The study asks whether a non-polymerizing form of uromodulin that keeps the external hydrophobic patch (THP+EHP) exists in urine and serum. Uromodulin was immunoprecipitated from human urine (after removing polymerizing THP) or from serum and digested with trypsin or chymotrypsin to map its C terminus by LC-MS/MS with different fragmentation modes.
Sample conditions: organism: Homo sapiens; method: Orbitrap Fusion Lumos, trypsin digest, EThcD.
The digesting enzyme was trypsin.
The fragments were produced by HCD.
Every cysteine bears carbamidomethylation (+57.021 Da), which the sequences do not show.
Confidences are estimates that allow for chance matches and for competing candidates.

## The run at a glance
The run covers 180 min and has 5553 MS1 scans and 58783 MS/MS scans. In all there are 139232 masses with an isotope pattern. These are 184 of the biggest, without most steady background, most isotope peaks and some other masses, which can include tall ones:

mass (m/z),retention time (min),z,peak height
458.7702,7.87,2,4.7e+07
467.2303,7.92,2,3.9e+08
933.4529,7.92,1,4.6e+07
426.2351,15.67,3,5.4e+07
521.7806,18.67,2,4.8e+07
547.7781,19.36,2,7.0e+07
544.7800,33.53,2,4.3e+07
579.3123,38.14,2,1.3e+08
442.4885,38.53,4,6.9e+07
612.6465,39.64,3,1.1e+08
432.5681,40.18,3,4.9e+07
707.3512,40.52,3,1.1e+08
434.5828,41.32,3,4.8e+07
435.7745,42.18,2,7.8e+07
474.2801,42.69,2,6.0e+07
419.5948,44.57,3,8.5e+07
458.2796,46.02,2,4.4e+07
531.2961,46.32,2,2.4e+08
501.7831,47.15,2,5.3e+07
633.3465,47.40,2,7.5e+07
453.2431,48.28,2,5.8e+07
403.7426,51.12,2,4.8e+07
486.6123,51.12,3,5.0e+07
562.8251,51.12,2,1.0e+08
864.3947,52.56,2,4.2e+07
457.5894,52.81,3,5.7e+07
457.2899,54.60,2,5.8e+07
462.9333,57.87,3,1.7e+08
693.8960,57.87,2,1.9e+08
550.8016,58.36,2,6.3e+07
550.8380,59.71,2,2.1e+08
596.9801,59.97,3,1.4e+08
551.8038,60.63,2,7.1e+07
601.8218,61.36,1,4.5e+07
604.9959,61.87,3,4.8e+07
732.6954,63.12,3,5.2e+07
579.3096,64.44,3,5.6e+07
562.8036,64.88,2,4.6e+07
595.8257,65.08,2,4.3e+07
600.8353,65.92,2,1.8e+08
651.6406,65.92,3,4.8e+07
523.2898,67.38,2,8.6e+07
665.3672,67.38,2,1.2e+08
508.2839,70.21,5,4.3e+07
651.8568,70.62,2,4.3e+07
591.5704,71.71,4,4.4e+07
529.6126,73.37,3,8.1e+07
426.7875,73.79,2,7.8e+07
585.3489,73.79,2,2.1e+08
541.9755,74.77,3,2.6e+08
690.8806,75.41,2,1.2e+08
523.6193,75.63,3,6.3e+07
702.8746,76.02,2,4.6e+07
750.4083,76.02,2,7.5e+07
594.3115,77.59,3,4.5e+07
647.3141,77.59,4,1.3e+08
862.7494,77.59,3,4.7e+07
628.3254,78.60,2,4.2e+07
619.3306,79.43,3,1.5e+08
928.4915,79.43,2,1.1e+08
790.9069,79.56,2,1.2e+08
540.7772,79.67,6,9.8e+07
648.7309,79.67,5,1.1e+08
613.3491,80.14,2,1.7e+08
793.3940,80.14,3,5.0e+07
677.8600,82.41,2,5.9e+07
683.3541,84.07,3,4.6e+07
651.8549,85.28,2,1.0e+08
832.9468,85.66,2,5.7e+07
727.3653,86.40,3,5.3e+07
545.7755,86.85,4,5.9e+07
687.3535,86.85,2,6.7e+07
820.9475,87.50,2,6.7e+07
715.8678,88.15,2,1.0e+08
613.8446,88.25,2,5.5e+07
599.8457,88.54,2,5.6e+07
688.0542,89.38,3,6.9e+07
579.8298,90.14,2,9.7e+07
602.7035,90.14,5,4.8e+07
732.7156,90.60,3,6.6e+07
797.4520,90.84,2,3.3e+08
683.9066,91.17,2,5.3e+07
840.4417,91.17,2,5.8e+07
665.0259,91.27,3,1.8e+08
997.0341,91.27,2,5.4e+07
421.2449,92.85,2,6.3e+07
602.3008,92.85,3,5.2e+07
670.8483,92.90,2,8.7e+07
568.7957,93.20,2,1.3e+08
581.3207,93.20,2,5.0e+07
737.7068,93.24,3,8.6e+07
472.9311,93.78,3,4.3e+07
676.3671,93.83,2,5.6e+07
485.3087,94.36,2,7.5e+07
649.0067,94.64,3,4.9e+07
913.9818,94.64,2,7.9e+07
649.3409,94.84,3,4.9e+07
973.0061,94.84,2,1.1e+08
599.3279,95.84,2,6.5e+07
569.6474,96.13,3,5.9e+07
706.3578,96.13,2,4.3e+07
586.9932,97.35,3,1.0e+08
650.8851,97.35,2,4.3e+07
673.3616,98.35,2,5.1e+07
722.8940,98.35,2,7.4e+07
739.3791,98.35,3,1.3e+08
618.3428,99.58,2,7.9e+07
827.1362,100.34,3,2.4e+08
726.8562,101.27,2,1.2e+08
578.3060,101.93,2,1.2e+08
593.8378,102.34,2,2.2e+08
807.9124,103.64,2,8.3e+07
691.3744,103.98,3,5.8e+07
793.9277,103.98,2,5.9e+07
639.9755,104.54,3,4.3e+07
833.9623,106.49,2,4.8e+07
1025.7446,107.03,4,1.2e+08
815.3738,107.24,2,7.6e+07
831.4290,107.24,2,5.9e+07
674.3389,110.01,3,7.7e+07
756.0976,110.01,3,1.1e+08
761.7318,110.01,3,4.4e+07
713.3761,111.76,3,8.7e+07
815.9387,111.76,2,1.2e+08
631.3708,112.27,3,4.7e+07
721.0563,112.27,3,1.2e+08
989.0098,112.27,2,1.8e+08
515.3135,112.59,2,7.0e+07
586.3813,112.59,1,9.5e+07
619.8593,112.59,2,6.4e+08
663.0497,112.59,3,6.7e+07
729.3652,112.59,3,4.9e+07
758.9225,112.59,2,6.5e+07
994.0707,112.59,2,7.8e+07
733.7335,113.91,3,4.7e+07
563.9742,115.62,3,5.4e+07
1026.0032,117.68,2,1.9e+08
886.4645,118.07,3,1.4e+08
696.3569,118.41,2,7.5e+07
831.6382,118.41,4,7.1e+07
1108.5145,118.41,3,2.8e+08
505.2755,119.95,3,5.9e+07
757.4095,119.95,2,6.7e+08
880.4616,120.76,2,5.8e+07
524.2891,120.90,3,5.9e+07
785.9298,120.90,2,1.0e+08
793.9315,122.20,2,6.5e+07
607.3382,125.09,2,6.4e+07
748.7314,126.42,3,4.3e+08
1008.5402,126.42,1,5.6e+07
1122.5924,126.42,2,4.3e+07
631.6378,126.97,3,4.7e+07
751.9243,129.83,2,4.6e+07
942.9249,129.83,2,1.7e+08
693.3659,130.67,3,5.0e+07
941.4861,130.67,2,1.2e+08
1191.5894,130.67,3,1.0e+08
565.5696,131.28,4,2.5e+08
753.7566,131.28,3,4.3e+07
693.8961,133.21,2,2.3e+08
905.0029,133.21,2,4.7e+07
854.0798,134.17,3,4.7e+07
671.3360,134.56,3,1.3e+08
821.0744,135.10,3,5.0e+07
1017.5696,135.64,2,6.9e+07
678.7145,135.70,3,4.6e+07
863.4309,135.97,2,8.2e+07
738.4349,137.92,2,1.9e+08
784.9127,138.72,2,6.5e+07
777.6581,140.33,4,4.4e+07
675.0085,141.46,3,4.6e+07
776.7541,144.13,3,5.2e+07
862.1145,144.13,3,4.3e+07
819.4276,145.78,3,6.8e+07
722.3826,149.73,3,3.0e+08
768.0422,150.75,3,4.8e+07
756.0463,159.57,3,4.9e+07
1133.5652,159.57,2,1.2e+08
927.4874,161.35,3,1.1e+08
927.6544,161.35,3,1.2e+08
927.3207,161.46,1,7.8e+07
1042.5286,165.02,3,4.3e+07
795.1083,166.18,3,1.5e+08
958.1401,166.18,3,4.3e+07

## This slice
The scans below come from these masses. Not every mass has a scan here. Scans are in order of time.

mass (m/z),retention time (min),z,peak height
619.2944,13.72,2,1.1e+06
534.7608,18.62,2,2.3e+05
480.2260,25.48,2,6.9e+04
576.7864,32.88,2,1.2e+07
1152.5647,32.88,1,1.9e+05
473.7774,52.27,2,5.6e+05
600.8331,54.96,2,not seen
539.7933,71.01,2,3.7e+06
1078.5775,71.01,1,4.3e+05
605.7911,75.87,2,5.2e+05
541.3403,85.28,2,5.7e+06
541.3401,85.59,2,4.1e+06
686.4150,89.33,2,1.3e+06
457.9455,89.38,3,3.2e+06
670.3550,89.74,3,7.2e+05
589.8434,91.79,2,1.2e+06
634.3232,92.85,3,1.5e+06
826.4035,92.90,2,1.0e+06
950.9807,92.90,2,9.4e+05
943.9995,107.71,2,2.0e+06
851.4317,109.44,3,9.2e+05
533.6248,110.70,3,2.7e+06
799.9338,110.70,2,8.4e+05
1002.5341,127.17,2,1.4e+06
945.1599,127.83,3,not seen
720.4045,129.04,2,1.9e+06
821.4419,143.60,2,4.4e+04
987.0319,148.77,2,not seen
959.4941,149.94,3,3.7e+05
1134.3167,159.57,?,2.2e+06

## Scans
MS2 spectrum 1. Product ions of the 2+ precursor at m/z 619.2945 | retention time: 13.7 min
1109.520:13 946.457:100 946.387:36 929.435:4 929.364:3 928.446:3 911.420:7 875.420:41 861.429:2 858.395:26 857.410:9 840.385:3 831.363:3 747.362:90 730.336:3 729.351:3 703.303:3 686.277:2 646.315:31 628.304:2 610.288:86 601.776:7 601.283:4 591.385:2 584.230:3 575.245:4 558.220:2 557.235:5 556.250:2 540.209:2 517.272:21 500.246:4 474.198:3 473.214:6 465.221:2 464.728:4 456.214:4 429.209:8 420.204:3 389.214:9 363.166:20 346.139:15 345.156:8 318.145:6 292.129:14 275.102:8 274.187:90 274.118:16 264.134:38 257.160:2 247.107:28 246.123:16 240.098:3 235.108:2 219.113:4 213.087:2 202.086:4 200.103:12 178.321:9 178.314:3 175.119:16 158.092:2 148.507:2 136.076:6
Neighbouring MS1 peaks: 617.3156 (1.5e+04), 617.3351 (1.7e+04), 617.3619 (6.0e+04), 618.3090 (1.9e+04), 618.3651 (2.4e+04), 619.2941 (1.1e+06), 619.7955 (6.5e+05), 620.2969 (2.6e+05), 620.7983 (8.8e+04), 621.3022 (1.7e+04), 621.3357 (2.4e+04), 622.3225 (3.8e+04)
Proposed peptides:
* QYAQTEQDVR 0.99
Matched peaks: 136.08 -> immonium Y | 158.09 -> y1-NH3 | 175.12 -> y1 | 200.10 -> internal AQ | 235.11 -> internal YA | 257.16 -> y2-NH3 | 264.13 -> a2 | 274.12 -> b2-H2O | 274.19 -> y2 | 275.10 -> b2-NH3 | 292.13 -> b2 | 345.16 -> b3-H2O | 346.14 -> b3-NH3 | 363.17 -> b3 | 389.21 -> y3 | 429.21 -> y7-H2O^2+ | 464.73 -> y8-H2O^2+ | 465.22 -> y8-NH3^2+ | 473.21 -> b4-H2O | 474.20 -> b4-NH3 | 500.25 -> y4-NH3 | 517.27 -> y4 | 575.25 -> b5-NH3 | 610.29 -> parent-H2O^2+ | 628.30 -> y5-H2O | 646.32 -> y5 | 703.30 -> b6-H2O | 729.35 -> y6-H2O | 730.34 -> y6-NH3 | 747.36 -> y6 | 831.36 -> b7-H2O | 857.41 -> y7-H2O | 858.40 -> y7-NH3 | 875.42 -> y7 | 928.45 -> y8-H2O | 929.44 -> y8-NH3 | 946.39 -> b8-H2O | 946.46 -> y8 | 1109.52 -> y9

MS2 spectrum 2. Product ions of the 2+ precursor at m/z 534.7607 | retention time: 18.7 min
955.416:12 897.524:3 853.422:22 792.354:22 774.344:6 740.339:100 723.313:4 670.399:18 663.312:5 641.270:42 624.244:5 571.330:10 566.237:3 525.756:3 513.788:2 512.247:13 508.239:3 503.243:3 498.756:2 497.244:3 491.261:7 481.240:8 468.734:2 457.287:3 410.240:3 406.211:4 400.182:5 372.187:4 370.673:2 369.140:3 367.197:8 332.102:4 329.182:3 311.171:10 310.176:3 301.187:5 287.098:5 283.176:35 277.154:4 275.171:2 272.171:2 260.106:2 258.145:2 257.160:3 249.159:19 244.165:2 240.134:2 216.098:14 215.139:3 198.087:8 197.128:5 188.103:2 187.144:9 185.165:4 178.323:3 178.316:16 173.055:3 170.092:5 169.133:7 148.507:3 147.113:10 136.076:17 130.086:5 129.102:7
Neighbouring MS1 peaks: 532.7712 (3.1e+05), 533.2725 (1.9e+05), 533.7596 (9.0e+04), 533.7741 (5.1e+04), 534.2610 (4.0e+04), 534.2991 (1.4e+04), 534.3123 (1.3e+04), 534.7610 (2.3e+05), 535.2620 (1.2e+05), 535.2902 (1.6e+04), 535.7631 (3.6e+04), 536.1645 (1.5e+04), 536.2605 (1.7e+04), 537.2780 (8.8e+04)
Proposed peptides:
* GGTIVCNGYK 0.99
Matched peaks: 129.10 -> y1-H2O | 130.09 -> y1-NH3 | 136.08 -> immonium Y | 147.11 -> y1 | 187.14 -> internal TI-CO | 188.10 -> a3 | 197.13 -> internal TI-H2O | 198.09 -> b3-H2O | 215.14 -> internal TI | 216.10 -> b3 | 260.11 -> internal VC | 301.19 -> a4 | 310.18 -> y2 | 311.17 -> b4-H2O | 329.18 -> b4 | 332.10 -> internal CNG | 367.20 -> y3 | 370.67 -> y6^2+ | 410.24 -> b5-H2O | 468.73 -> y8-H2O^2+ | 481.24 -> y4 | 497.24 -> y9-H2O^2+ | 525.76 -> parent-H2O^2+ | 624.24 -> y5-NH3 | 641.27 -> y5 | 723.31 -> y6-NH3 | 740.34 -> y6 | 853.42 -> y7

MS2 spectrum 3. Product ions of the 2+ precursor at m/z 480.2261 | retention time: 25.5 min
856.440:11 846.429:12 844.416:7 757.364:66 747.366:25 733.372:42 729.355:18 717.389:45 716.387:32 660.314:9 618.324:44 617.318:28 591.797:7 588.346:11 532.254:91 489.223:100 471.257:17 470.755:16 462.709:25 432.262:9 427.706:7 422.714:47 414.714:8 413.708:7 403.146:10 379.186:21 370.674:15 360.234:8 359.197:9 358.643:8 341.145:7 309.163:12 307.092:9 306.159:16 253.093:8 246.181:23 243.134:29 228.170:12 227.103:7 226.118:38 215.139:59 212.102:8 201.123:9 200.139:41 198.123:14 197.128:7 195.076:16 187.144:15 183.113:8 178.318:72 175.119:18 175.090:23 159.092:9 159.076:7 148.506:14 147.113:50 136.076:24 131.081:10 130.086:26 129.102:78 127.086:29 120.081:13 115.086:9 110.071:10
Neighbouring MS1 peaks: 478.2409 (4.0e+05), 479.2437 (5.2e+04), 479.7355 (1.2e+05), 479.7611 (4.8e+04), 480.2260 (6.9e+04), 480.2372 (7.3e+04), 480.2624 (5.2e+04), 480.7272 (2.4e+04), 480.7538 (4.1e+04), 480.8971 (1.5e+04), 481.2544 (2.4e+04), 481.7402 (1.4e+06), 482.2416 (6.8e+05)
Proposed peptides:
* DPEGEWVK 0.99
Matched peaks: 129.10 -> y1-H2O | 130.09 -> y1-NH3 | 147.11 -> y1 | 159.09 -> immonium W | 195.08 -> b2-H2O | 228.17 -> y2-H2O | 246.18 -> y2 | 413.71 -> y7-H2O^2+ | 422.71 -> y7^2+ | 432.26 -> y3 | 618.32 -> y5 | 729.36 -> y6-H2O | 747.37 -> y6 | 844.42 -> y7

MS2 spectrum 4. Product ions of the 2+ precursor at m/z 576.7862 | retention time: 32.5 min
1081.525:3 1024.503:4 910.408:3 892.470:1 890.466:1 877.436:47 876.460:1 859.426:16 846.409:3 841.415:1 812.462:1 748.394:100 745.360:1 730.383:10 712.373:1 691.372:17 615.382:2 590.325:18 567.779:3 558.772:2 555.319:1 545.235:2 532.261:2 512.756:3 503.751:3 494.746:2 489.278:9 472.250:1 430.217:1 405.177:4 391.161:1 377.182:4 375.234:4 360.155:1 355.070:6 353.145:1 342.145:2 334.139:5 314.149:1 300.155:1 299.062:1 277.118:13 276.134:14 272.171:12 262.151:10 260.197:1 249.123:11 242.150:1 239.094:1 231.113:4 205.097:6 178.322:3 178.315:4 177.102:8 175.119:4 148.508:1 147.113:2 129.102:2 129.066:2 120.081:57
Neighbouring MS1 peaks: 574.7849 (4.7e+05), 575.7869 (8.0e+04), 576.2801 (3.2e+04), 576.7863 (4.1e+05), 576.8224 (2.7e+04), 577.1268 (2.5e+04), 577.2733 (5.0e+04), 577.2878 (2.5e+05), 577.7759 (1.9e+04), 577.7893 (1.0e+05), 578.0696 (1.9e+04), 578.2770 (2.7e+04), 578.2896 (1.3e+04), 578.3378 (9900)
Proposed peptides:
* AGFEGTTNISR 0.99
Matched peaks: 120.08 -> immonium F | 129.07 -> b2 | 175.12 -> y1 | 177.10 -> internal GF-CO | 205.10 -> internal GF | 249.12 -> internal FE-CO | 262.15 -> y2 | 276.13 -> b3 | 277.12 -> internal FE | 334.14 -> internal GFE | 375.23 -> y3 | 377.18 -> a4 | 391.16 -> internal GFEG | 405.18 -> b4 | 430.22 -> y8-H2O^2+ | 472.25 -> y4-NH3 | 489.28 -> y4 | 503.75 -> y9-H2O^2+ | 512.76 -> y9^2+ | 532.26 -> y10-H2O^2+ | 545.24 -> b6-H2O | 567.78 -> parent-H2O^2+ | 590.33 -> y5 | 691.37 -> y6 | 730.38 -> y7-H2O | 748.39 -> y7 | 859.43 -> y8-H2O | 877.44 -> y8 | 1024.50 -> y9 | 1081.53 -> y10

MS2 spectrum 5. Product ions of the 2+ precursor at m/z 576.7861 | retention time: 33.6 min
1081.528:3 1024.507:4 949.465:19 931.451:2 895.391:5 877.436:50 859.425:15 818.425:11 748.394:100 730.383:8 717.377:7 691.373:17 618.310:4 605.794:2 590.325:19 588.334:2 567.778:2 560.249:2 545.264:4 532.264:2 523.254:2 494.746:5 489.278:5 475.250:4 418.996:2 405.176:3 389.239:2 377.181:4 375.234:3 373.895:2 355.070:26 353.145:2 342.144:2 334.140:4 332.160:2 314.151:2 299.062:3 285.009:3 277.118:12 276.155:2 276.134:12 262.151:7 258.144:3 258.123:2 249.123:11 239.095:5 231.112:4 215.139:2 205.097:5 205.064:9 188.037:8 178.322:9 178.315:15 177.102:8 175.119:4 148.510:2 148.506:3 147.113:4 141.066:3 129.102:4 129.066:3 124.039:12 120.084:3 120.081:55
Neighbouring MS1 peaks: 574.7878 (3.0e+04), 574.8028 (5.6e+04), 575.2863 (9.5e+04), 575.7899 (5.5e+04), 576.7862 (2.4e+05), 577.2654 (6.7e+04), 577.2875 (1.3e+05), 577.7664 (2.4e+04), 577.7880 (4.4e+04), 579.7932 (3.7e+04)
Same precursor as scan 4. Shared peaks include that scan's y3, y4, y5, y6, y7, y8, y9 and y10.
Proposed peptides:
* AGFEGTTNISR 0.99
Matched peaks: 120.08 -> immonium F | 129.07 -> b2 | 175.12 -> y1 | 177.10 -> internal GF-CO | 205.10 -> internal GF | 249.12 -> internal FE-CO | 258.12 -> b3-H2O | 262.15 -> y2 | 276.13 -> b3 | 277.12 -> internal FE | 334.14 -> internal GFE | 375.23 -> y3 | 377.18 -> a4 | 405.18 -> b4 | 489.28 -> y4 | 532.26 -> y10-H2O^2+ | 567.78 -> parent-H2O^2+ | 590.33 -> y5 | 691.37 -> y6 | 730.38 -> y7-H2O | 748.39 -> y7 | 859.43 -> y8-H2O | 877.44 -> y8 | 1024.51 -> y9 | 1081.53 -> y10
Apparently also in the isolation window: GM(ox)MTVNDIEK (2+), giving 147.11 -> y1 | 205.06 -> b2 | 276.16 -> y2 | 389.24 -> y3 | 618.31 -> y5 | 717.38 -> y6 | 818.43 -> y7 | 949.47 -> y8

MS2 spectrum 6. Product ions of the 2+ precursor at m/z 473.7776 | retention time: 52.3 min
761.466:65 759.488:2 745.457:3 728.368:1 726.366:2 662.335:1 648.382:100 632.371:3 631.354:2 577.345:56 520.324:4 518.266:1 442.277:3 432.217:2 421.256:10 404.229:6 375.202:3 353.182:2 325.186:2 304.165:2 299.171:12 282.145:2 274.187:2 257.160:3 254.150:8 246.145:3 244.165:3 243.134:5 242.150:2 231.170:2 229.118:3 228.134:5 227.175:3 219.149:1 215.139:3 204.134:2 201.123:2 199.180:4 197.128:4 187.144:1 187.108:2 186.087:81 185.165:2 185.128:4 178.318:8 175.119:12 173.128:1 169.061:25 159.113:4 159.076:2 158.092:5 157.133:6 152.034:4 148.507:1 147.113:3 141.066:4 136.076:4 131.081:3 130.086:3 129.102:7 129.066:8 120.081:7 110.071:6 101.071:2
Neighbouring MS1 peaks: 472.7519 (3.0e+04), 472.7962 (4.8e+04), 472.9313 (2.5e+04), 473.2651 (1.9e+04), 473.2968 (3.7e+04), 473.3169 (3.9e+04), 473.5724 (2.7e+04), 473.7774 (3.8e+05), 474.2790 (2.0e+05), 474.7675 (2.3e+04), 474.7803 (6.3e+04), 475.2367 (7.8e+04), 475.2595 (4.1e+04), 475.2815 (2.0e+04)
Proposed peptides:
* GQIAGVFVR 0.99
Matched peaks: 101.07 -> immonium Q | 120.08 -> immonium F | 129.07 -> internal AG | 157.13 -> internal IA-CO | 158.09 -> a2 | 169.06 -> b2-NH3 | 175.12 -> y1 | 185.13 -> internal IA | 186.09 -> b2 | 228.13 -> internal AGV | 242.15 -> internal QI | 257.16 -> y2-NH3 | 274.19 -> y2 | 282.15 -> b3-NH3 | 299.17 -> b3 | 304.17 -> internal GVF | 353.18 -> b4-NH3 | 375.20 -> internal AGVF | 404.23 -> y3-NH3 | 421.26 -> y3 | 520.32 -> y4 | 577.35 -> y5 | 631.35 -> y6-NH3 | 648.38 -> y6 | 761.47 -> y7

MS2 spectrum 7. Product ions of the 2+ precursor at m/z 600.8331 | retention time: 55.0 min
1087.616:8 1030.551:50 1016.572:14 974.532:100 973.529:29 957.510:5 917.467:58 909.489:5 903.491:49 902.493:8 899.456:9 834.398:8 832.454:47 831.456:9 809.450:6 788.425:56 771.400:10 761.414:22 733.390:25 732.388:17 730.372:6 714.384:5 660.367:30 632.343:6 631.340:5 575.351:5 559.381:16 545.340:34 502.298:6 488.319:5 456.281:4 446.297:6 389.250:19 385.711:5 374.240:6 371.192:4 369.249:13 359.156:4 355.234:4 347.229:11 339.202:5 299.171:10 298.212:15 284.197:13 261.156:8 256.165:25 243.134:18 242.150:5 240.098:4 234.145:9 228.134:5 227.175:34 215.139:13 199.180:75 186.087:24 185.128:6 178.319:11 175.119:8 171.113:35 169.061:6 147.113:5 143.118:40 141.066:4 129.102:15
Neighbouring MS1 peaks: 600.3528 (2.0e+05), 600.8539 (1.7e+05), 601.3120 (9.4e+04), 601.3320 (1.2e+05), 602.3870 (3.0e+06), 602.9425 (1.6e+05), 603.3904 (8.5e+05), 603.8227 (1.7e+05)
Proposed peptides:
* AVLEQDGVTLR 0.99
Matched peaks: 143.12 -> a2 | 171.11 -> b2 | 175.12 -> y1 | 284.20 -> b3 | 371.19 -> internal LEQ | 385.71 -> y7-H2O^2+ | 389.25 -> y3 | 488.32 -> y4 | 545.34 -> y5 | 660.37 -> y6 | 771.40 -> y7-NH3 | 788.43 -> y7 | 899.46 -> y8-H2O | 917.47 -> y8 | 1030.55 -> y9
Apparently also in the isolation window: IIAAVTEQLNK (2+), giving 147.11 -> y1 | 227.18 -> b2 | 261.16 -> y2 | 298.21 -> b3 | 369.25 -> b4 | 374.24 -> y3 | 502.30 -> y4 | 631.34 -> y5 | 732.39 -> y6 | 831.46 -> y7 | 902.49 -> y8 | 973.53 -> y9

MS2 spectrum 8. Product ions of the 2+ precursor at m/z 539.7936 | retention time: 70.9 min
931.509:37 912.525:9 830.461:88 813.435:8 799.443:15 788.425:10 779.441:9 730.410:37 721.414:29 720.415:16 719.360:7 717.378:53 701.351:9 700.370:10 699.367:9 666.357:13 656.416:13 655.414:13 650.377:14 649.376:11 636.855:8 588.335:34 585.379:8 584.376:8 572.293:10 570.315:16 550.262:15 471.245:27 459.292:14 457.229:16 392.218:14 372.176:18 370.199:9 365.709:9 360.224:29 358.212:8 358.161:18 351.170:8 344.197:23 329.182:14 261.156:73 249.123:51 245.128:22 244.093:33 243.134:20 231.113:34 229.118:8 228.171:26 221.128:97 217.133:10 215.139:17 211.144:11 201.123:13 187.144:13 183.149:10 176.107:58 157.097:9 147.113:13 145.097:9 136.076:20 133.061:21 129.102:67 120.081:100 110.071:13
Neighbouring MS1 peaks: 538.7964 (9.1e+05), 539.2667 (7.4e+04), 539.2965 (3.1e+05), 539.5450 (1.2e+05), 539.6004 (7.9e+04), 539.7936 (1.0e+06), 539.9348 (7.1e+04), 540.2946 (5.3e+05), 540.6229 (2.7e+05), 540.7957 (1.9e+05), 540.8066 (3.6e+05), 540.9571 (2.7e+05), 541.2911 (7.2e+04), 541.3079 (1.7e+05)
Proposed peptides:
* FTLEEVVKN 0.99
Matched peaks: 120.08 -> immonium F | 133.06 -> y1 | 187.14 -> internal TL-CO | 201.12 -> internal EV-CO | 215.14 -> internal TL | 221.13 -> a2 | 228.17 -> internal VK | 229.12 -> internal EV | 231.11 -> b2-H2O | 243.13 -> internal LE | 249.12 -> b2 | 261.16 -> y2 | 344.20 -> b3-H2O | 358.16 -> internal EEV | 360.22 -> y3 | 372.18 -> internal LEE | 457.23 -> internal EEVV | 459.29 -> y4 | 471.25 -> internal LEEV | 588.34 -> y5 | 699.37 -> y6-H2O | 701.35 -> b6-H2O | 717.38 -> y6 | 719.36 -> b6 | 813.44 -> y7-NH3 | 830.46 -> y7 | 931.51 -> y8

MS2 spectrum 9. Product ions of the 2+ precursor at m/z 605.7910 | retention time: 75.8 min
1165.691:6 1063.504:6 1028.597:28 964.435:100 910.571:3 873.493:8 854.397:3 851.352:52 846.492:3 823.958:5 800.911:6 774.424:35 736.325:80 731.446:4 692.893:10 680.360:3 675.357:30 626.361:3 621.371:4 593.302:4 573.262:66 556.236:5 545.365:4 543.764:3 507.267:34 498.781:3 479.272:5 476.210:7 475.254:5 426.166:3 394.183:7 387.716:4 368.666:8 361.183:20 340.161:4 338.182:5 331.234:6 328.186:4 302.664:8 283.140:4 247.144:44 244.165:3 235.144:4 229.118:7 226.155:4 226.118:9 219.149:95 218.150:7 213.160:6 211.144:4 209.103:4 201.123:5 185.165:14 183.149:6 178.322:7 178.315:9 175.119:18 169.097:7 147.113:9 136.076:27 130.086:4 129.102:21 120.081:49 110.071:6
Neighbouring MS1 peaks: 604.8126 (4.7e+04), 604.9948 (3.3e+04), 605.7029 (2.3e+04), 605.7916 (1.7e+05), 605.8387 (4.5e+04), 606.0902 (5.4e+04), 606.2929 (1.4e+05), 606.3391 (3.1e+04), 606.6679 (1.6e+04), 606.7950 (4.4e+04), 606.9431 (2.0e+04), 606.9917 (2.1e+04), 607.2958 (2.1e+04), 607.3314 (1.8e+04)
Proposed peptides:
* FVLDYPDADR 0.99
Matched peaks: 120.08 -> immonium F | 136.08 -> immonium Y | 175.12 -> y1 | 185.17 -> internal VL-CO | 201.12 -> internal LD-CO | 213.16 -> internal VL | 219.15 -> a2 | 229.12 -> internal LD | 247.14 -> b2 | 328.19 -> internal VLD | 361.18 -> y3 | 368.67 -> y6^2+ | 475.25 -> b4 | 476.21 -> y4 | 556.24 -> y5-NH3 | 573.26 -> y5 | 736.33 -> y6 | 851.35 -> y7 | 964.44 -> y8 | 1063.50 -> y9
Apparently also in the isolation window: HAANIPAVVYGGNKPAESVTILAK (4+), giving 147.11 -> y1 | 209.10 -> b2 | 218.15 -> y2 | 331.23 -> y3 | 394.18 -> b4 | 507.27 -> b5 | 545.37 -> y5 | 675.36 -> b7 | 774.42 -> b8 | 873.49 -> b9 | 1028.60 -> y10

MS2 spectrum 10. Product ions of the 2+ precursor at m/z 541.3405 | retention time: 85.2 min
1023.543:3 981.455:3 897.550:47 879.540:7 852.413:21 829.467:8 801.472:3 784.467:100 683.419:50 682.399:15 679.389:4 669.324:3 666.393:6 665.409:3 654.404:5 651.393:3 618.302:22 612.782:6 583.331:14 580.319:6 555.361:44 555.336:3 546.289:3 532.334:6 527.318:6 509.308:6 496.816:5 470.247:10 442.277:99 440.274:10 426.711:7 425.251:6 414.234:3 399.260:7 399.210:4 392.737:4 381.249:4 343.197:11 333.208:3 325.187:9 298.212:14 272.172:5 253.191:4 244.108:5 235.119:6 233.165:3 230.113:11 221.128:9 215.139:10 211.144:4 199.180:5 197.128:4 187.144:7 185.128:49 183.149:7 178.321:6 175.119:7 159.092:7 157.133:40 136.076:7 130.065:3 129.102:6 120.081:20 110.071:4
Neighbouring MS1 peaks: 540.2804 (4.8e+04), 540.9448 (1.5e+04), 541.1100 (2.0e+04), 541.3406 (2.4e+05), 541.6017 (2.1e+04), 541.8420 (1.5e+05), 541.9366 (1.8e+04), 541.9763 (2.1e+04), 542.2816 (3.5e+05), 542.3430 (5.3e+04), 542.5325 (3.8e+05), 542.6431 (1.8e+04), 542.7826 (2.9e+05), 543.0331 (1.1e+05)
Proposed peptides:
* ALLTQIPLGR 0.99
Matched peaks: 157.13 -> a2 | 175.12 -> y1 | 183.15 -> internal IP-CO | 185.13 -> b2 | 187.14 -> internal LT-CO | 197.13 -> internal LT-H2O | 211.14 -> internal IP | 215.14 -> internal LT | 230.11 -> internal TQ | 298.21 -> b3 | 325.19 -> internal LTQ-H2O | 343.20 -> internal LTQ | 381.25 -> b4-H2O | 392.74 -> y7^2+ | 399.26 -> b4 | 425.25 -> y4-NH3 | 440.27 -> y8-H2O^2+ | 442.28 -> y4 | 496.82 -> y9-H2O^2+ | 509.31 -> b5-H2O | 527.32 -> b5 | 532.33 -> parent-H2O^2+ | 555.36 -> y5 | 666.39 -> y6-NH3 | 683.42 -> y6 | 784.47 -> y7 | 879.54 -> y8-H2O | 897.55 -> y8

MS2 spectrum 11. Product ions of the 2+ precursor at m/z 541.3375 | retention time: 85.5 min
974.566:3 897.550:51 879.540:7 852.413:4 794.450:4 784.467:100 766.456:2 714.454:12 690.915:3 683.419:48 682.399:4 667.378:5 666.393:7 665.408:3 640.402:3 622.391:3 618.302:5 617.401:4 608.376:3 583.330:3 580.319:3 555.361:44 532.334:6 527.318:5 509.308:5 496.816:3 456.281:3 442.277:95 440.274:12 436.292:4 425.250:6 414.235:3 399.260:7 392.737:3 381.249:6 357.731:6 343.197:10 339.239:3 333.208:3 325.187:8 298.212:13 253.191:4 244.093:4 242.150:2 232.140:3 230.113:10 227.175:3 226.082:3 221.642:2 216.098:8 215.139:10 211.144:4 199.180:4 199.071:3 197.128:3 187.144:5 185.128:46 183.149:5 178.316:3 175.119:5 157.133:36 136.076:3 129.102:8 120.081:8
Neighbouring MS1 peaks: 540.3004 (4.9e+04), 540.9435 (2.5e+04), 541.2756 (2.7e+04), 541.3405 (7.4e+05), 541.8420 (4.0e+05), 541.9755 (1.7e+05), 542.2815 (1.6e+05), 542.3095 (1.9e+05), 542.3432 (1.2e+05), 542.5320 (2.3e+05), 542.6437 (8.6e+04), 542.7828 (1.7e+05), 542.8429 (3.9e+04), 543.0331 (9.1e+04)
Same precursor as scan 10 and at about the same time. Shared peaks include that scan's b5, y1, y4, y5, y6, y7, y7^2+ and y8.
Proposed peptides:
* ALLTQIPLGR 0.90
Matched peaks: 157.13 -> a2 | 175.12 -> y1 | 183.15 -> internal IP-CO | 185.13 -> b2 | 187.14 -> internal LT-CO | 197.13 -> internal LT-H2O | 199.18 -> internal LL-CO | 211.14 -> internal IP | 215.14 -> internal LT | 227.18 -> internal LL | 230.11 -> internal TQ | 232.14 -> y2 | 242.15 -> internal QI | 298.21 -> b3 | 325.19 -> internal LTQ-H2O | 343.20 -> internal LTQ | 381.25 -> b4-H2O | 392.74 -> y7^2+ | 399.26 -> b4 | 425.25 -> y4-NH3 | 440.27 -> y8-H2O^2+ | 442.28 -> y4 | 456.28 -> internal LLTQ | 496.82 -> y9-H2O^2+ | 509.31 -> b5-H2O | 527.32 -> b5 | 532.33 -> parent-H2O^2+ | 555.36 -> y5 | 622.39 -> b6-H2O | 640.40 -> b6 | 666.39 -> y6-NH3 | 683.42 -> y6 | 766.46 -> y7-H2O | 784.47 -> y7 | 879.54 -> y8-H2O | 897.55 -> y8

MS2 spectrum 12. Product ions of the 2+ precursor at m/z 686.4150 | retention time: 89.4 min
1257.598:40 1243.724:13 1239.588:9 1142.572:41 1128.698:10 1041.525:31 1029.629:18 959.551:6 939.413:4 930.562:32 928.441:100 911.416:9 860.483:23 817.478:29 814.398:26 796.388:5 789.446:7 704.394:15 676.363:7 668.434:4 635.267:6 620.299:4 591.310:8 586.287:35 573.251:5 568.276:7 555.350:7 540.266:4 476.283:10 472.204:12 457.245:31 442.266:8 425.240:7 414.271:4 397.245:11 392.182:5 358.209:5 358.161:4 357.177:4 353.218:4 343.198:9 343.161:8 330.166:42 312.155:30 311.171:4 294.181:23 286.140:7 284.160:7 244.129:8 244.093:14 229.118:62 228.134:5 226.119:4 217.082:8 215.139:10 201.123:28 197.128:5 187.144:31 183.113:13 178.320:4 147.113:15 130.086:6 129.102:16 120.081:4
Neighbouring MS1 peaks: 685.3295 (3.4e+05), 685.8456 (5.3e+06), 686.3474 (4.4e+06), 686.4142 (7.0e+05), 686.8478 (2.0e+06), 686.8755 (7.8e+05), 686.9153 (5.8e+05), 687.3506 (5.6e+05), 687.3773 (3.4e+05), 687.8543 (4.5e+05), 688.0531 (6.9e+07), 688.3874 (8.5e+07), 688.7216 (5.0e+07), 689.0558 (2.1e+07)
Proposed peptides:
* KDVVILLDSITR 0.99
Matched peaks: 226.12 -> b2-H2O | 244.13 -> b2 | 343.20 -> b3 | 414.27 -> a4 | 425.24 -> b4-NH3 | 442.27 -> b4 | 476.28 -> y4 | 555.35 -> b5 | 591.31 -> y5 | 668.43 -> b6 | 704.39 -> y6 | 817.48 -> y7 | 930.56 -> y8 | 1029.63 -> y9 | 1128.70 -> y10 | 1243.72 -> y11
Apparently also in the isolation window: IDTLNEVEYFK (2+), giving 147.11 -> y1 | 229.12 -> b2 | 294.18 -> y2 | 330.17 -> b3 | 457.25 -> y3 | 586.29 -> y4 | 814.40 -> y6 | 928.44 -> y7 | 1041.53 -> y8 | 1142.57 -> y9 | 1257.60 -> y10

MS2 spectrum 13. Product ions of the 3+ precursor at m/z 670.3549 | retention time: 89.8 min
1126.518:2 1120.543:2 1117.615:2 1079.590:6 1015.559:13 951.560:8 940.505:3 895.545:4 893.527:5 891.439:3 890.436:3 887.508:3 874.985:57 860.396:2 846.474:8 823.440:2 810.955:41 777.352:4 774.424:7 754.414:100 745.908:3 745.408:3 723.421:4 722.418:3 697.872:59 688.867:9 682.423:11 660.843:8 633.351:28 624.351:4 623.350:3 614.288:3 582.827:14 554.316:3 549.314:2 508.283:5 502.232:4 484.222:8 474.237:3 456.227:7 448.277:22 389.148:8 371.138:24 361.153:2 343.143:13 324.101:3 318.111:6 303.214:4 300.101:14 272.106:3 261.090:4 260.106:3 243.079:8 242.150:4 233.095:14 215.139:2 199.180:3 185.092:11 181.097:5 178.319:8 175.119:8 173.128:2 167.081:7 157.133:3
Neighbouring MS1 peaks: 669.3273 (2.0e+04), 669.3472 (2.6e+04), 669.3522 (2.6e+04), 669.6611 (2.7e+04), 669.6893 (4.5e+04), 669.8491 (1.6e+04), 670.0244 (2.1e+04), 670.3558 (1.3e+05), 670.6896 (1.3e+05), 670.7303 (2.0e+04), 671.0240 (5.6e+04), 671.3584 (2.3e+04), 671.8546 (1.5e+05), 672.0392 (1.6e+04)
Proposed peptides:
* EMGAIIETGPDGRPPLSIR 0.99
Matched peaks: 175.12 -> y1 | 233.10 -> a2 | 242.15 -> internal GAI | 243.08 -> b2-H2O | 260.11 -> internal MGA | 261.09 -> b2 | 300.10 -> b3-H2O | 318.11 -> b3 | 361.15 -> a4 | 371.14 -> b4-H2O | 389.15 -> b4 | 448.28 -> y8^2+ | 474.24 -> a5 | 484.22 -> b5-H2O | 502.23 -> b5 | 554.32 -> y10^2+ | 582.83 -> y11^2+ | 624.35 -> y12-H2O^2+ | 633.35 -> y12^2+ | 682.42 -> y6 | 688.87 -> y13-H2O^2+ | 697.87 -> y13^2+ | 745.41 -> y14-H2O^2+ | 745.91 -> y14-NH3^2+ | 754.41 -> y14^2+ | 810.96 -> y15^2+ | 846.47 -> y16^2+ | 874.99 -> y17^2+ | 895.55 -> y8 | 940.51 -> y18^2+

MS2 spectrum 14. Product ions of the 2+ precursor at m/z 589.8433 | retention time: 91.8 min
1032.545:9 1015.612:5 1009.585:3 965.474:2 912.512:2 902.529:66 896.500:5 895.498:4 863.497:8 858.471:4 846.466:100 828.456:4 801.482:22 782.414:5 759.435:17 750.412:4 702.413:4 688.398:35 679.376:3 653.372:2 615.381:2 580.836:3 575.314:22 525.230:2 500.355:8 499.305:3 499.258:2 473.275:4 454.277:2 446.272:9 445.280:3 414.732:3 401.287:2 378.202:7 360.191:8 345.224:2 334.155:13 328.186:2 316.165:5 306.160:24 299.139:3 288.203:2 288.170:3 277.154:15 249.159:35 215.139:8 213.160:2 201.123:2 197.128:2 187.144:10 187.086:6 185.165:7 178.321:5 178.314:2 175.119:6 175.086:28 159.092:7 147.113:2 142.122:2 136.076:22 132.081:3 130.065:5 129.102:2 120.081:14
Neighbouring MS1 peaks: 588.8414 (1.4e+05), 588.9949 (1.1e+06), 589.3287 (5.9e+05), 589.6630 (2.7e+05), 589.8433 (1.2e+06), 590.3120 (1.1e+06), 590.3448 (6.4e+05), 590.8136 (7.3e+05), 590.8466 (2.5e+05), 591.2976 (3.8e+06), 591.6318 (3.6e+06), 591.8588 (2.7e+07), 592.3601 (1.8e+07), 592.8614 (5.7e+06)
Proposed peptides:
* YLTLIETGLR 0.99
Matched peaks: 136.08 -> immonium Y | 175.12 -> y1 | 187.14 -> internal LT-CO | 197.13 -> internal LT-H2O | 215.14 -> internal LT | 249.16 -> a2 | 277.15 -> b2 | 288.20 -> y2 | 345.22 -> y3 | 360.19 -> b3-H2O | 378.20 -> b3 | 446.27 -> y4 | 473.28 -> b4-H2O | 499.31 -> y9-H2O^2+ | 575.31 -> y5 | 580.84 -> parent-H2O^2+ | 688.40 -> y6 | 801.48 -> y7 | 902.53 -> y8 | 1015.61 -> y9
Apparently also in the isolation window: FWSGSDVLLR (2+), giving 334.16 -> b2 | 401.29 -> y3 | 500.36 -> y4 | 615.38 -> y5 | 702.41 -> y6 | 759.44 -> y7 | 846.47 -> y8 | 1032.55 -> y9

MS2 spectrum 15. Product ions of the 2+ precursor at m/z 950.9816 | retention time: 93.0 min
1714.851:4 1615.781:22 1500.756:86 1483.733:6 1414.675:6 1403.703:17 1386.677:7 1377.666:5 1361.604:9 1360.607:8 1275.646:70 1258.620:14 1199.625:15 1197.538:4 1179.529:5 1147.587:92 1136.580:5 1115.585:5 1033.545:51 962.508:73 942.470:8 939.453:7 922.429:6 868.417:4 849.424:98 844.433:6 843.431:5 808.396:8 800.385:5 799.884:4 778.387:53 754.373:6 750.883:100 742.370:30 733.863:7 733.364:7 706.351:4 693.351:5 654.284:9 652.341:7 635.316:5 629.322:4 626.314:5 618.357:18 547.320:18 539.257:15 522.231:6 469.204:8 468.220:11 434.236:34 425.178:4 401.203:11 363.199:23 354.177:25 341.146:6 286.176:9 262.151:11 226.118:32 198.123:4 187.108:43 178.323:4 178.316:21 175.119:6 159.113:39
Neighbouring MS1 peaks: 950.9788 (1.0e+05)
Proposed peptides:
* SVVDPQQNALACALATSR 0.99
Matched peaks: 159.11 -> a2 | 175.12 -> y1 | 187.11 -> b2 | 198.12 -> internal PQ-CO | 226.12 -> internal PQ | 262.15 -> y2 | 286.18 -> b3 | 341.15 -> internal DPQ | 354.18 -> internal PQQ | 363.20 -> y3 | 401.20 -> b4 | 434.24 -> y4 | 468.22 -> internal PQQN | 469.20 -> internal DPQQ | 539.26 -> internal PQQNA | 547.32 -> y5 | 618.36 -> y6 | 626.31 -> b6 | 629.32 -> y12-H2O^2+ | 652.34 -> internal PQQNAL | 693.35 -> y13-H2O^2+ | 742.37 -> y14-NH3^2+ | 750.88 -> y14^2+ | 754.37 -> b7 | 778.39 -> y7 | 799.88 -> y15-NH3^2+ | 800.39 -> y15-NH3^2+ iso1 | 808.40 -> y15^2+ | 849.42 -> y8 | 868.42 -> b8 | 922.43 -> b9-NH3 | 939.45 -> b9 | 942.47 -> parent-NH3^2+ | 962.51 -> y9 | 1033.55 -> y10 | 1147.59 -> y11 | 1258.62 -> y12-NH3 | 1275.65 -> y12 | 1386.68 -> y13-NH3 | 1403.70 -> y13 | 1483.73 -> y14-NH3 | 1500.76 -> y14 | 1615.78 -> y15 | 1714.85 -> y16

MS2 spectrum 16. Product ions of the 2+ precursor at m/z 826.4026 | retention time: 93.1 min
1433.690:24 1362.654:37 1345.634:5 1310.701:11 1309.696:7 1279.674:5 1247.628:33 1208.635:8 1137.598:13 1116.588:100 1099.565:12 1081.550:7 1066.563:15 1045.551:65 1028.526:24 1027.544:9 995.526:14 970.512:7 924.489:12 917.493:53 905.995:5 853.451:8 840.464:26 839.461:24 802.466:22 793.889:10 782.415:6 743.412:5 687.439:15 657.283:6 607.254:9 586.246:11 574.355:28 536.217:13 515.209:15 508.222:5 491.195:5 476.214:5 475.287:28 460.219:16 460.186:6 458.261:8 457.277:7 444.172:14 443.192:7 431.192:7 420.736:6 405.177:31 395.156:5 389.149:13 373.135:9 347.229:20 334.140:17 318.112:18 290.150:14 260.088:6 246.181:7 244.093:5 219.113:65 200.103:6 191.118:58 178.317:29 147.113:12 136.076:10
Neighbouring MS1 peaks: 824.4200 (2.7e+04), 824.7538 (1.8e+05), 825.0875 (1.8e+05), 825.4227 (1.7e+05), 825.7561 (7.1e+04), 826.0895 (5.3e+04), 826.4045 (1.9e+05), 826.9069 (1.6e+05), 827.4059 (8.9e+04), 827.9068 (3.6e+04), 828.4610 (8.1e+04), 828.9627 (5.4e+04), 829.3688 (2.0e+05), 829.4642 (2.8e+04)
Proposed peptides:
* AFADMAQDDIVQTVK 0.99
Matched peaks: 147.11 -> y1 | 191.12 -> a2 | 200.10 -> internal AQ | 219.11 -> b2 | 244.09 -> internal QD | 246.18 -> y2 | 290.15 -> b3 | 318.11 -> internal ADM | 334.14 -> internal FAD | 347.23 -> y3 | 389.15 -> internal ADMA | 405.18 -> b4 | 457.28 -> y4-H2O | 458.26 -> y4-NH3 | 475.29 -> y4 | 508.22 -> a5 | 536.22 -> b5 | 574.36 -> y5 | 607.25 -> b6 | 687.44 -> y6 | 802.47 -> y7 | 917.49 -> y8 | 1027.54 -> y9-H2O | 1028.53 -> y9-NH3 | 1045.55 -> y9 | 1099.57 -> y10-NH3 | 1116.59 -> y10 | 1247.63 -> y11 | 1345.63 -> y12-NH3 | 1362.65 -> y12 | 1433.69 -> y13

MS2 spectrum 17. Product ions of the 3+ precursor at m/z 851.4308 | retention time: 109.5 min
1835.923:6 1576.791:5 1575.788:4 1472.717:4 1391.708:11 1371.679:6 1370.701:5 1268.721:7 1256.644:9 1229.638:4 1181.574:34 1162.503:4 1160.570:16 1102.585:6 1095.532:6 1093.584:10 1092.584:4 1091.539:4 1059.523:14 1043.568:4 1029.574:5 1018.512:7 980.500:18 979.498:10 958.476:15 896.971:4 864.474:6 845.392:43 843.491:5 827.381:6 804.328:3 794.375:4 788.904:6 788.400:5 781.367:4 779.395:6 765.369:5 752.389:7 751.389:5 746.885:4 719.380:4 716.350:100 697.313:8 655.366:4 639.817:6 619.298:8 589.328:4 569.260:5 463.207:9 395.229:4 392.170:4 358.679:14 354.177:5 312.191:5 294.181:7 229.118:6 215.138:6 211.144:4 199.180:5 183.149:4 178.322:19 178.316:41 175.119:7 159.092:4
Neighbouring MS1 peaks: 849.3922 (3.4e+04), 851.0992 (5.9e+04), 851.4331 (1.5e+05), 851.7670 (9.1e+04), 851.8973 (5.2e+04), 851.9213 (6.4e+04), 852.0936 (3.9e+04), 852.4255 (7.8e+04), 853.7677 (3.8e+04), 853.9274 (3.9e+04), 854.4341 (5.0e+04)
Proposed peptides: unknown
Part of the spectrum fits: GAGSVLPHPMAYPLTTIEPGVACGR (3+), giving 175.12 -> y1 | 392.17 -> y3 | 463.21 -> y4 | 619.30 -> y6 | 716.35 -> y7 | 719.38 -> b8 | 845.39 -> y8 | 958.48 -> y9 | 1018.51 -> b11 | 1059.52 -> y10 | 1160.57 -> y11 | 1181.57 -> b12 | 1370.70 -> y13 | 1391.71 -> b14

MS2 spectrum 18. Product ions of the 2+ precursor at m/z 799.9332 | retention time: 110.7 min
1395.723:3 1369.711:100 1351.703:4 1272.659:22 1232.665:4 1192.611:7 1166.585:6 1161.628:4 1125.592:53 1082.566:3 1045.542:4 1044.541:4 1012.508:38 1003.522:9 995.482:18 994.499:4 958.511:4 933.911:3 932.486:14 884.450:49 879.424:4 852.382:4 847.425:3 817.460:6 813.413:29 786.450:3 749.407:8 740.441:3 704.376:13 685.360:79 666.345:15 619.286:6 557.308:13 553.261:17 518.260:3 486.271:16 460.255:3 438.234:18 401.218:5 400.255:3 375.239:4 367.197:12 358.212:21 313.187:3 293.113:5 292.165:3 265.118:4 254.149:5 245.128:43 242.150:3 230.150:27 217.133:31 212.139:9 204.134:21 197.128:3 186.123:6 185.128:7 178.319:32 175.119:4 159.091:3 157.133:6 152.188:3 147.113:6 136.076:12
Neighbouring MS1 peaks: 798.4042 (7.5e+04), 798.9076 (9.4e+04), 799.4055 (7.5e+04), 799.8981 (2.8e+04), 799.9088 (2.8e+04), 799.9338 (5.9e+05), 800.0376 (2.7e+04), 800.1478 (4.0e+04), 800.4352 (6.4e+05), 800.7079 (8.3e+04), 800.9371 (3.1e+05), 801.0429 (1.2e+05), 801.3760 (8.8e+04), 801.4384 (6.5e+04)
Proposed peptides:
* TKPFLQAFIDAYGK 0.99
Matched peaks: 136.08 -> immonium Y | 147.11 -> y1 | 186.12 -> y2-H2O | 204.13 -> y2 | 212.14 -> b2-H2O | 217.13 -> internal PF-CO | 230.15 -> b2 | 242.15 -> internal LQ | 245.13 -> internal PF | 313.19 -> internal LQA | 358.21 -> internal PFL | 367.20 -> y3 | 438.23 -> y4 | 460.26 -> internal FLQA | 486.27 -> internal PFLQ | 553.26 -> y5 | 557.31 -> internal PFLQA | 666.35 -> y6 | 685.36 -> y12^2+ | 704.38 -> internal PFLQAF | 749.41 -> y13^2+ | 786.45 -> b7 | 813.41 -> y7 | 884.45 -> y8 | 994.50 -> y9-H2O | 995.48 -> y9-NH3 | 1012.51 -> y9 | 1125.59 -> y10 | 1161.63 -> b10 | 1232.67 -> b11 | 1272.66 -> y11 | 1351.70 -> y12-H2O | 1369.71 -> y12 | 1395.72 -> b12

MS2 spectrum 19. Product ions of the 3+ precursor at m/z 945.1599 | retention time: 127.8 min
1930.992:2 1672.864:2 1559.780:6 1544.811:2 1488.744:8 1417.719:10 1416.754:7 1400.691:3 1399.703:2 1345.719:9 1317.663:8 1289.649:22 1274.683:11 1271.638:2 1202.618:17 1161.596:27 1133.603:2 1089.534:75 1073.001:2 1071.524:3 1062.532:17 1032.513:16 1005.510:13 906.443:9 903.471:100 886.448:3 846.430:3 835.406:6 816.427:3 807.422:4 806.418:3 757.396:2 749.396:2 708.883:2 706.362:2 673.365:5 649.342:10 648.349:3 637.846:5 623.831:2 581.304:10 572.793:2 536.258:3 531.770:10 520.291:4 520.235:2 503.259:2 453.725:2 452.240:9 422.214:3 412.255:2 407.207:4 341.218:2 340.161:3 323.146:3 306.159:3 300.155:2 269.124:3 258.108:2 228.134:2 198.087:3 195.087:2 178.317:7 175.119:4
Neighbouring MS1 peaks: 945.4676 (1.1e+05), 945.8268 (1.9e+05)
Proposed peptides:
* GHQVNIGEAVGVIAAQSIGEPGTQLTMR 0.99
Matched peaks: 175.12 -> y1 | 195.09 -> b2 | 228.13 -> internal QV | 258.11 -> internal GEA | 300.16 -> internal IGE | 306.16 -> y2 | 323.15 -> b3 | 341.22 -> internal GVIA | 407.21 -> y3 | 422.21 -> b4 | 452.24 -> y8^2+ | 453.73 -> b9^2+ | 503.26 -> b10^2+ | 520.29 -> y4 | 531.77 -> b11^2+ | 536.26 -> b5 | 572.79 -> b12-NH3^2+ | 581.30 -> b12^2+ | 637.85 -> b13^2+ | 648.35 -> y5 | 649.34 -> b6 | 673.37 -> b14^2+ | 706.36 -> b7 | 708.88 -> b15^2+ | 749.40 -> y6 | 806.42 -> y7 | 807.42 -> b17-H2O^2+ | 816.43 -> b17^2+ | 835.41 -> b8 | 886.45 -> y8-NH3 | 903.47 -> y8 | 906.44 -> b9 | 1005.51 -> b10 | 1032.51 -> y9 | 1062.53 -> b11 | 1071.52 -> y10-H2O | 1089.53 -> y10 | 1133.60 -> a12 | 1161.60 -> b12 | 1202.62 -> y11 | 1271.64 -> y12-H2O | 1274.68 -> b13 | 1289.65 -> y12 | 1345.72 -> b14 | 1399.70 -> y13-H2O | 1400.69 -> y13-NH3 | 1416.75 -> b15 | 1417.72 -> y13 | 1488.74 -> y14 | 1544.81 -> b16 | 1559.78 -> y15 | 1672.86 -> y16 | 1930.99 -> b20

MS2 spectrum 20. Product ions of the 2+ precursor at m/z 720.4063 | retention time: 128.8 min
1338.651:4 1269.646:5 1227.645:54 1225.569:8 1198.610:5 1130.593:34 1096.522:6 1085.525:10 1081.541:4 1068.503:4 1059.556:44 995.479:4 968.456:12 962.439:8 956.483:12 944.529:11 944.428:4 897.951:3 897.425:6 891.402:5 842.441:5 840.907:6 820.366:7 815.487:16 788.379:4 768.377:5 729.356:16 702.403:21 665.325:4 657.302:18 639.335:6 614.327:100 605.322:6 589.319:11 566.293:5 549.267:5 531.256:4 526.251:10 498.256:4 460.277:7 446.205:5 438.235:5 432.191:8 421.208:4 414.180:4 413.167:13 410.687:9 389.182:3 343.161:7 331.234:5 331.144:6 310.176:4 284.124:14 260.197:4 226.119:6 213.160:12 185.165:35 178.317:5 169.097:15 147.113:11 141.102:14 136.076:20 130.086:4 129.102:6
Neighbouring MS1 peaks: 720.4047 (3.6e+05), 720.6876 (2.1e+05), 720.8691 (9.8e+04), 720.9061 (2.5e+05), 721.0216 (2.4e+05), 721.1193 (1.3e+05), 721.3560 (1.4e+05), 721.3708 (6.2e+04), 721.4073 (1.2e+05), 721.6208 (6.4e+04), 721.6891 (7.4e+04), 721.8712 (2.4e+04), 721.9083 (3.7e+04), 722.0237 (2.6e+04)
Proposed peptides:
* IVPADELLEEALK 0.99
Matched peaks: 129.10 -> y1-H2O | 130.09 -> y1-NH3 | 141.10 -> internal PA-CO | 147.11 -> y1 | 169.10 -> internal PA | 185.17 -> a2 | 213.16 -> b2 | 260.20 -> y2 | 284.12 -> internal PAD | 331.23 -> y3 | 413.17 -> internal PADE | 460.28 -> y4 | 526.25 -> internal PADEL | 589.32 -> y5 | 605.32 -> y11-H2O^2+ | 614.33 -> y11^2+ | 639.34 -> internal PADELL | 702.40 -> y6 | 815.49 -> y7 | 944.53 -> y8 | 1059.56 -> y9 | 1130.59 -> y10 | 1227.65 -> y11
Apparently also in the isolation window: CGLTPQYAALENLYQQYK (3+), giving 310.18 -> y2 | 331.14 -> b3 | 432.19 -> b4 | 438.24 -> y3 | 566.29 -> y4 | 657.30 -> b6 | 729.36 -> y5 | 820.37 -> b7 | 842.44 -> y6 | 891.40 -> b8 | 956.48 -> y7 | 962.44 -> b9 | 1085.53 -> y8 | 1198.61 -> y9 | 1269.65 -> y10

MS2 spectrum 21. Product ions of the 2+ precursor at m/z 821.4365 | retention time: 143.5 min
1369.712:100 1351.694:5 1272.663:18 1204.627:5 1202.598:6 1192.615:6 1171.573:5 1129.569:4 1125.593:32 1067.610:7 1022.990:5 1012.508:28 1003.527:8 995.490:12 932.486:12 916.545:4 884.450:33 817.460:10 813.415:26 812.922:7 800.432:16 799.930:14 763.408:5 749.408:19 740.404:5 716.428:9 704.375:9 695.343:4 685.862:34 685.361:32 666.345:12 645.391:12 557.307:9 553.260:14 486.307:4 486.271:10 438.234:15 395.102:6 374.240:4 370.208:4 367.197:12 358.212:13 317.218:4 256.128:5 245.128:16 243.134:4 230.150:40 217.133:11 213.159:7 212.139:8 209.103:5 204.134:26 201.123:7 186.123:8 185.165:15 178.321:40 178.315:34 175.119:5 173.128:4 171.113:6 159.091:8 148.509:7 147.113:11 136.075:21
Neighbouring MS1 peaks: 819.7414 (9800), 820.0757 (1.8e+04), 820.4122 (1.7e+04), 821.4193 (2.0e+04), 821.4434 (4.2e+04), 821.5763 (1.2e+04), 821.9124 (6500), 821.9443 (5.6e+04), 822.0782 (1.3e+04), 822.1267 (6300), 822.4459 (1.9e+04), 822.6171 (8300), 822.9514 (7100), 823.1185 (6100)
Against scan 18, this peptide measures about 43.01 Da heavier. Recurring here: that scan's y7, y8, y9, y10, y11, y12, y12^2+ and y13^2+. Shifted by that mass: that scan's b10 to 1204.63.
Proposed peptides:
* (carb)-TKPFLQAFIDAYGK 0.90
Matched peaks: 136.08 -> immonium Y | 147.11 -> y1 | 186.12 -> y2-H2O | 204.13 -> y2 | 217.13 -> internal PF-CO | 245.13 -> internal PF | 256.13 -> b2-NH3 | 358.21 -> internal PFL | 367.20 -> y3 | 370.21 -> b3 | 438.23 -> y4 | 486.27 -> internal PFLQ | 486.31 -> internal KPFL | 553.26 -> y5 | 557.31 -> internal PFLQA | 666.35 -> y6 | 685.36 -> y12^2+ | 685.86 -> y12^2+ iso1 | 704.38 -> internal PFLQAF | 740.40 -> b6-H2O | 749.41 -> y13^2+ | 812.92 -> parent-NH3^2+ | 813.42 -> y7 | 884.45 -> y8 | 995.49 -> y9-NH3 | 1012.51 -> y9 | 1125.59 -> y10 | 1204.63 -> b10 | 1272.66 -> y11 | 1351.69 -> y12-H2O | 1369.71 -> y12

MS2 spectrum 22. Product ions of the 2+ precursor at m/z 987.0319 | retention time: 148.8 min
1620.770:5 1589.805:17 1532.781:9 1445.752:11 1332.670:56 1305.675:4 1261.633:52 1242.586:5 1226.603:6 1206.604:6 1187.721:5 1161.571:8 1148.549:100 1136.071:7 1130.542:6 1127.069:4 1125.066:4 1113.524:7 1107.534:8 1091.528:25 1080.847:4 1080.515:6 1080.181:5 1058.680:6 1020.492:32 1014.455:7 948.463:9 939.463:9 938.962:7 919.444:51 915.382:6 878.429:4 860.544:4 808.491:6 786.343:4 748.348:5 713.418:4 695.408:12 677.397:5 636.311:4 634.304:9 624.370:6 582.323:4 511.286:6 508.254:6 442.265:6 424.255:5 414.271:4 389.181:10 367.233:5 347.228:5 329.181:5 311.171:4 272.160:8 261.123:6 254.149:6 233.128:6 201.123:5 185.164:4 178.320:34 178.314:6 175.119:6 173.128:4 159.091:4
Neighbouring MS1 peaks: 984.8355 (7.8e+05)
Proposed peptides:
* SLEGDFHEVVLTLSVTVK 0.90
Matched peaks: 173.13 -> a2 | 201.12 -> b2 | 347.23 -> y3 | 786.34 -> b7 | 860.54 -> y8 | 915.38 -> b8 | 1014.46 -> b9 | 1058.68 -> y10 | 1113.52 -> b10 | 1187.72 -> y11 | 1226.60 -> b11
Apparently also in the isolation window: GLTLGSLALGATPWQTMTR (2+), giving 175.12 -> y1 | 272.16 -> b3 | 442.27 -> b5 | 508.25 -> y4 | 636.31 -> y5 | 713.42 -> b8 | 919.44 -> y7 | 1020.49 -> y8 | 1091.53 -> y9 | 1148.55 -> y10 | 1261.63 -> y11 | 1332.67 -> y12 | 1445.75 -> y13 | 1532.78 -> y14 | 1589.81 -> y15

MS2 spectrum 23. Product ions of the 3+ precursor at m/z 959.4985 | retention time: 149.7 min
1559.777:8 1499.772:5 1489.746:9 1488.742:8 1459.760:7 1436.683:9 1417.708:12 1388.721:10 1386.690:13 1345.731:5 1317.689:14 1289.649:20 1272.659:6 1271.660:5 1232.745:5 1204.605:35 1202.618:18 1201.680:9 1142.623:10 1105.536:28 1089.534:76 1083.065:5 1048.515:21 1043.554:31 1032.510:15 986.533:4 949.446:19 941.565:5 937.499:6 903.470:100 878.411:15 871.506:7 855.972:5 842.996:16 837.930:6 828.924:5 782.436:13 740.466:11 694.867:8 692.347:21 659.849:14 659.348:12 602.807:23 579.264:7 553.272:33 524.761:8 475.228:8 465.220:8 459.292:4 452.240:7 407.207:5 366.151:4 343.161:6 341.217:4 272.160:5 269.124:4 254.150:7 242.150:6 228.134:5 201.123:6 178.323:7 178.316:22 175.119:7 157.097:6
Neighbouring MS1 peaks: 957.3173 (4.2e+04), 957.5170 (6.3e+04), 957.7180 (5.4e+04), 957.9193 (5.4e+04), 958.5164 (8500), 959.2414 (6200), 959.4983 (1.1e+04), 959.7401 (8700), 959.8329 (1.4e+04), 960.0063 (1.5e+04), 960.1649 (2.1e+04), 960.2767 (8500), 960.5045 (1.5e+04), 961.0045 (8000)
Relative to scan 19, this peptide measures about 43.02 Da heavier. Recurring here: that scan's y8^2+, y9, y10, y11, y12, y13, y14 and y15. Shifted by that mass: that scan's b4 to 465.22, b5 to 579.26, b6 to 692.35, b8 to 878.41, b9 to 949.45.
Proposed peptides:
* (carb)-GHQVNIGEAVGVIAAQSIGEPGTQLTMR 0.70
Matched peaks: 157.10 -> internal VG | 175.12 -> y1 | 201.12 -> internal SI | 228.13 -> internal QV | 242.15 -> internal QL | 341.22 -> internal GVIA | 366.15 -> b3 | 407.21 -> y3 | 452.24 -> y8^2+ | 465.22 -> b4 | 475.23 -> b9^2+ | 524.76 -> b10^2+ | 553.27 -> b11^2+ | 579.26 -> b5 | 602.81 -> b12^2+ | 659.35 -> b13^2+ | 659.85 -> b13^2+ iso1 | 692.35 -> b6 | 694.87 -> b14^2+ | 828.92 -> b17-H2O^2+ | 837.93 -> b17^2+ | 878.41 -> b8 | 903.47 -> y8 | 949.45 -> b9 | 1032.51 -> y9 | 1048.52 -> b10 | 1089.53 -> y10 | 1105.54 -> b11 | 1202.62 -> y11 | 1204.61 -> b12 | 1289.65 -> y12 | 1317.69 -> b13 | 1388.72 -> b14 | 1417.71 -> y13 | 1459.76 -> b15 | 1488.74 -> y14 | 1489.75 -> y14 iso1 | 1559.78 -> y15

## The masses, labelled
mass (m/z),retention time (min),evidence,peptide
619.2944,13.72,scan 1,QYAQTEQDVR
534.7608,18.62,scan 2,GGTIVCNGYK
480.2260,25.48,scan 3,DPEGEWVK
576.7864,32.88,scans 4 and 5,AGFEGTTNISR
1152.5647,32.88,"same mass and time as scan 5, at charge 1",AGFEGTTNISR
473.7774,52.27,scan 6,GQIAGVFVR
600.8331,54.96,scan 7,AVLEQDGVTLR
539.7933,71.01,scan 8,FTLEEVVKN
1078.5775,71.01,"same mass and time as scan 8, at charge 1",FTLEEVVKN
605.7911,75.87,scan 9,FVLDYPDADR
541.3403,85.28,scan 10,ALLTQIPLGR
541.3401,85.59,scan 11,ALLTQIPLGR
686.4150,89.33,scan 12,KDVVILLDSITR
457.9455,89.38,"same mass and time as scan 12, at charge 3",KDVVILLDSITR
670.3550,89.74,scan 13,EMGAIIETGPDGRPPLSIR
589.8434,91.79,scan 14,YLTLIETGLR
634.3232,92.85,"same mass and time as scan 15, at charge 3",SVVDPQQNALACALATSR
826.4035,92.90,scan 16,AFADMAQDDIVQTVK
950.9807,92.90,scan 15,SVVDPQQNALACALATSR
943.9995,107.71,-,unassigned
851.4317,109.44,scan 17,unassigned
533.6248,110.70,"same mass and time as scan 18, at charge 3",TKPFLQAFIDAYGK
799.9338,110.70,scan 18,TKPFLQAFIDAYGK
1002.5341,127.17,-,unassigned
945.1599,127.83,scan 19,GHQVNIGEAVGVIAAQSIGEPGTQLTMR
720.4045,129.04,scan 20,IVPADELLEEALK
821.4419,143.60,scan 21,(carb)-TKPFLQAFIDAYGK
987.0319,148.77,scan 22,SLEGDFHEVVLTLSVTVK
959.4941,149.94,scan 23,(carb)-GHQVNIGEAVGVIAAQSIGEPGTQLTMR (uncertain)
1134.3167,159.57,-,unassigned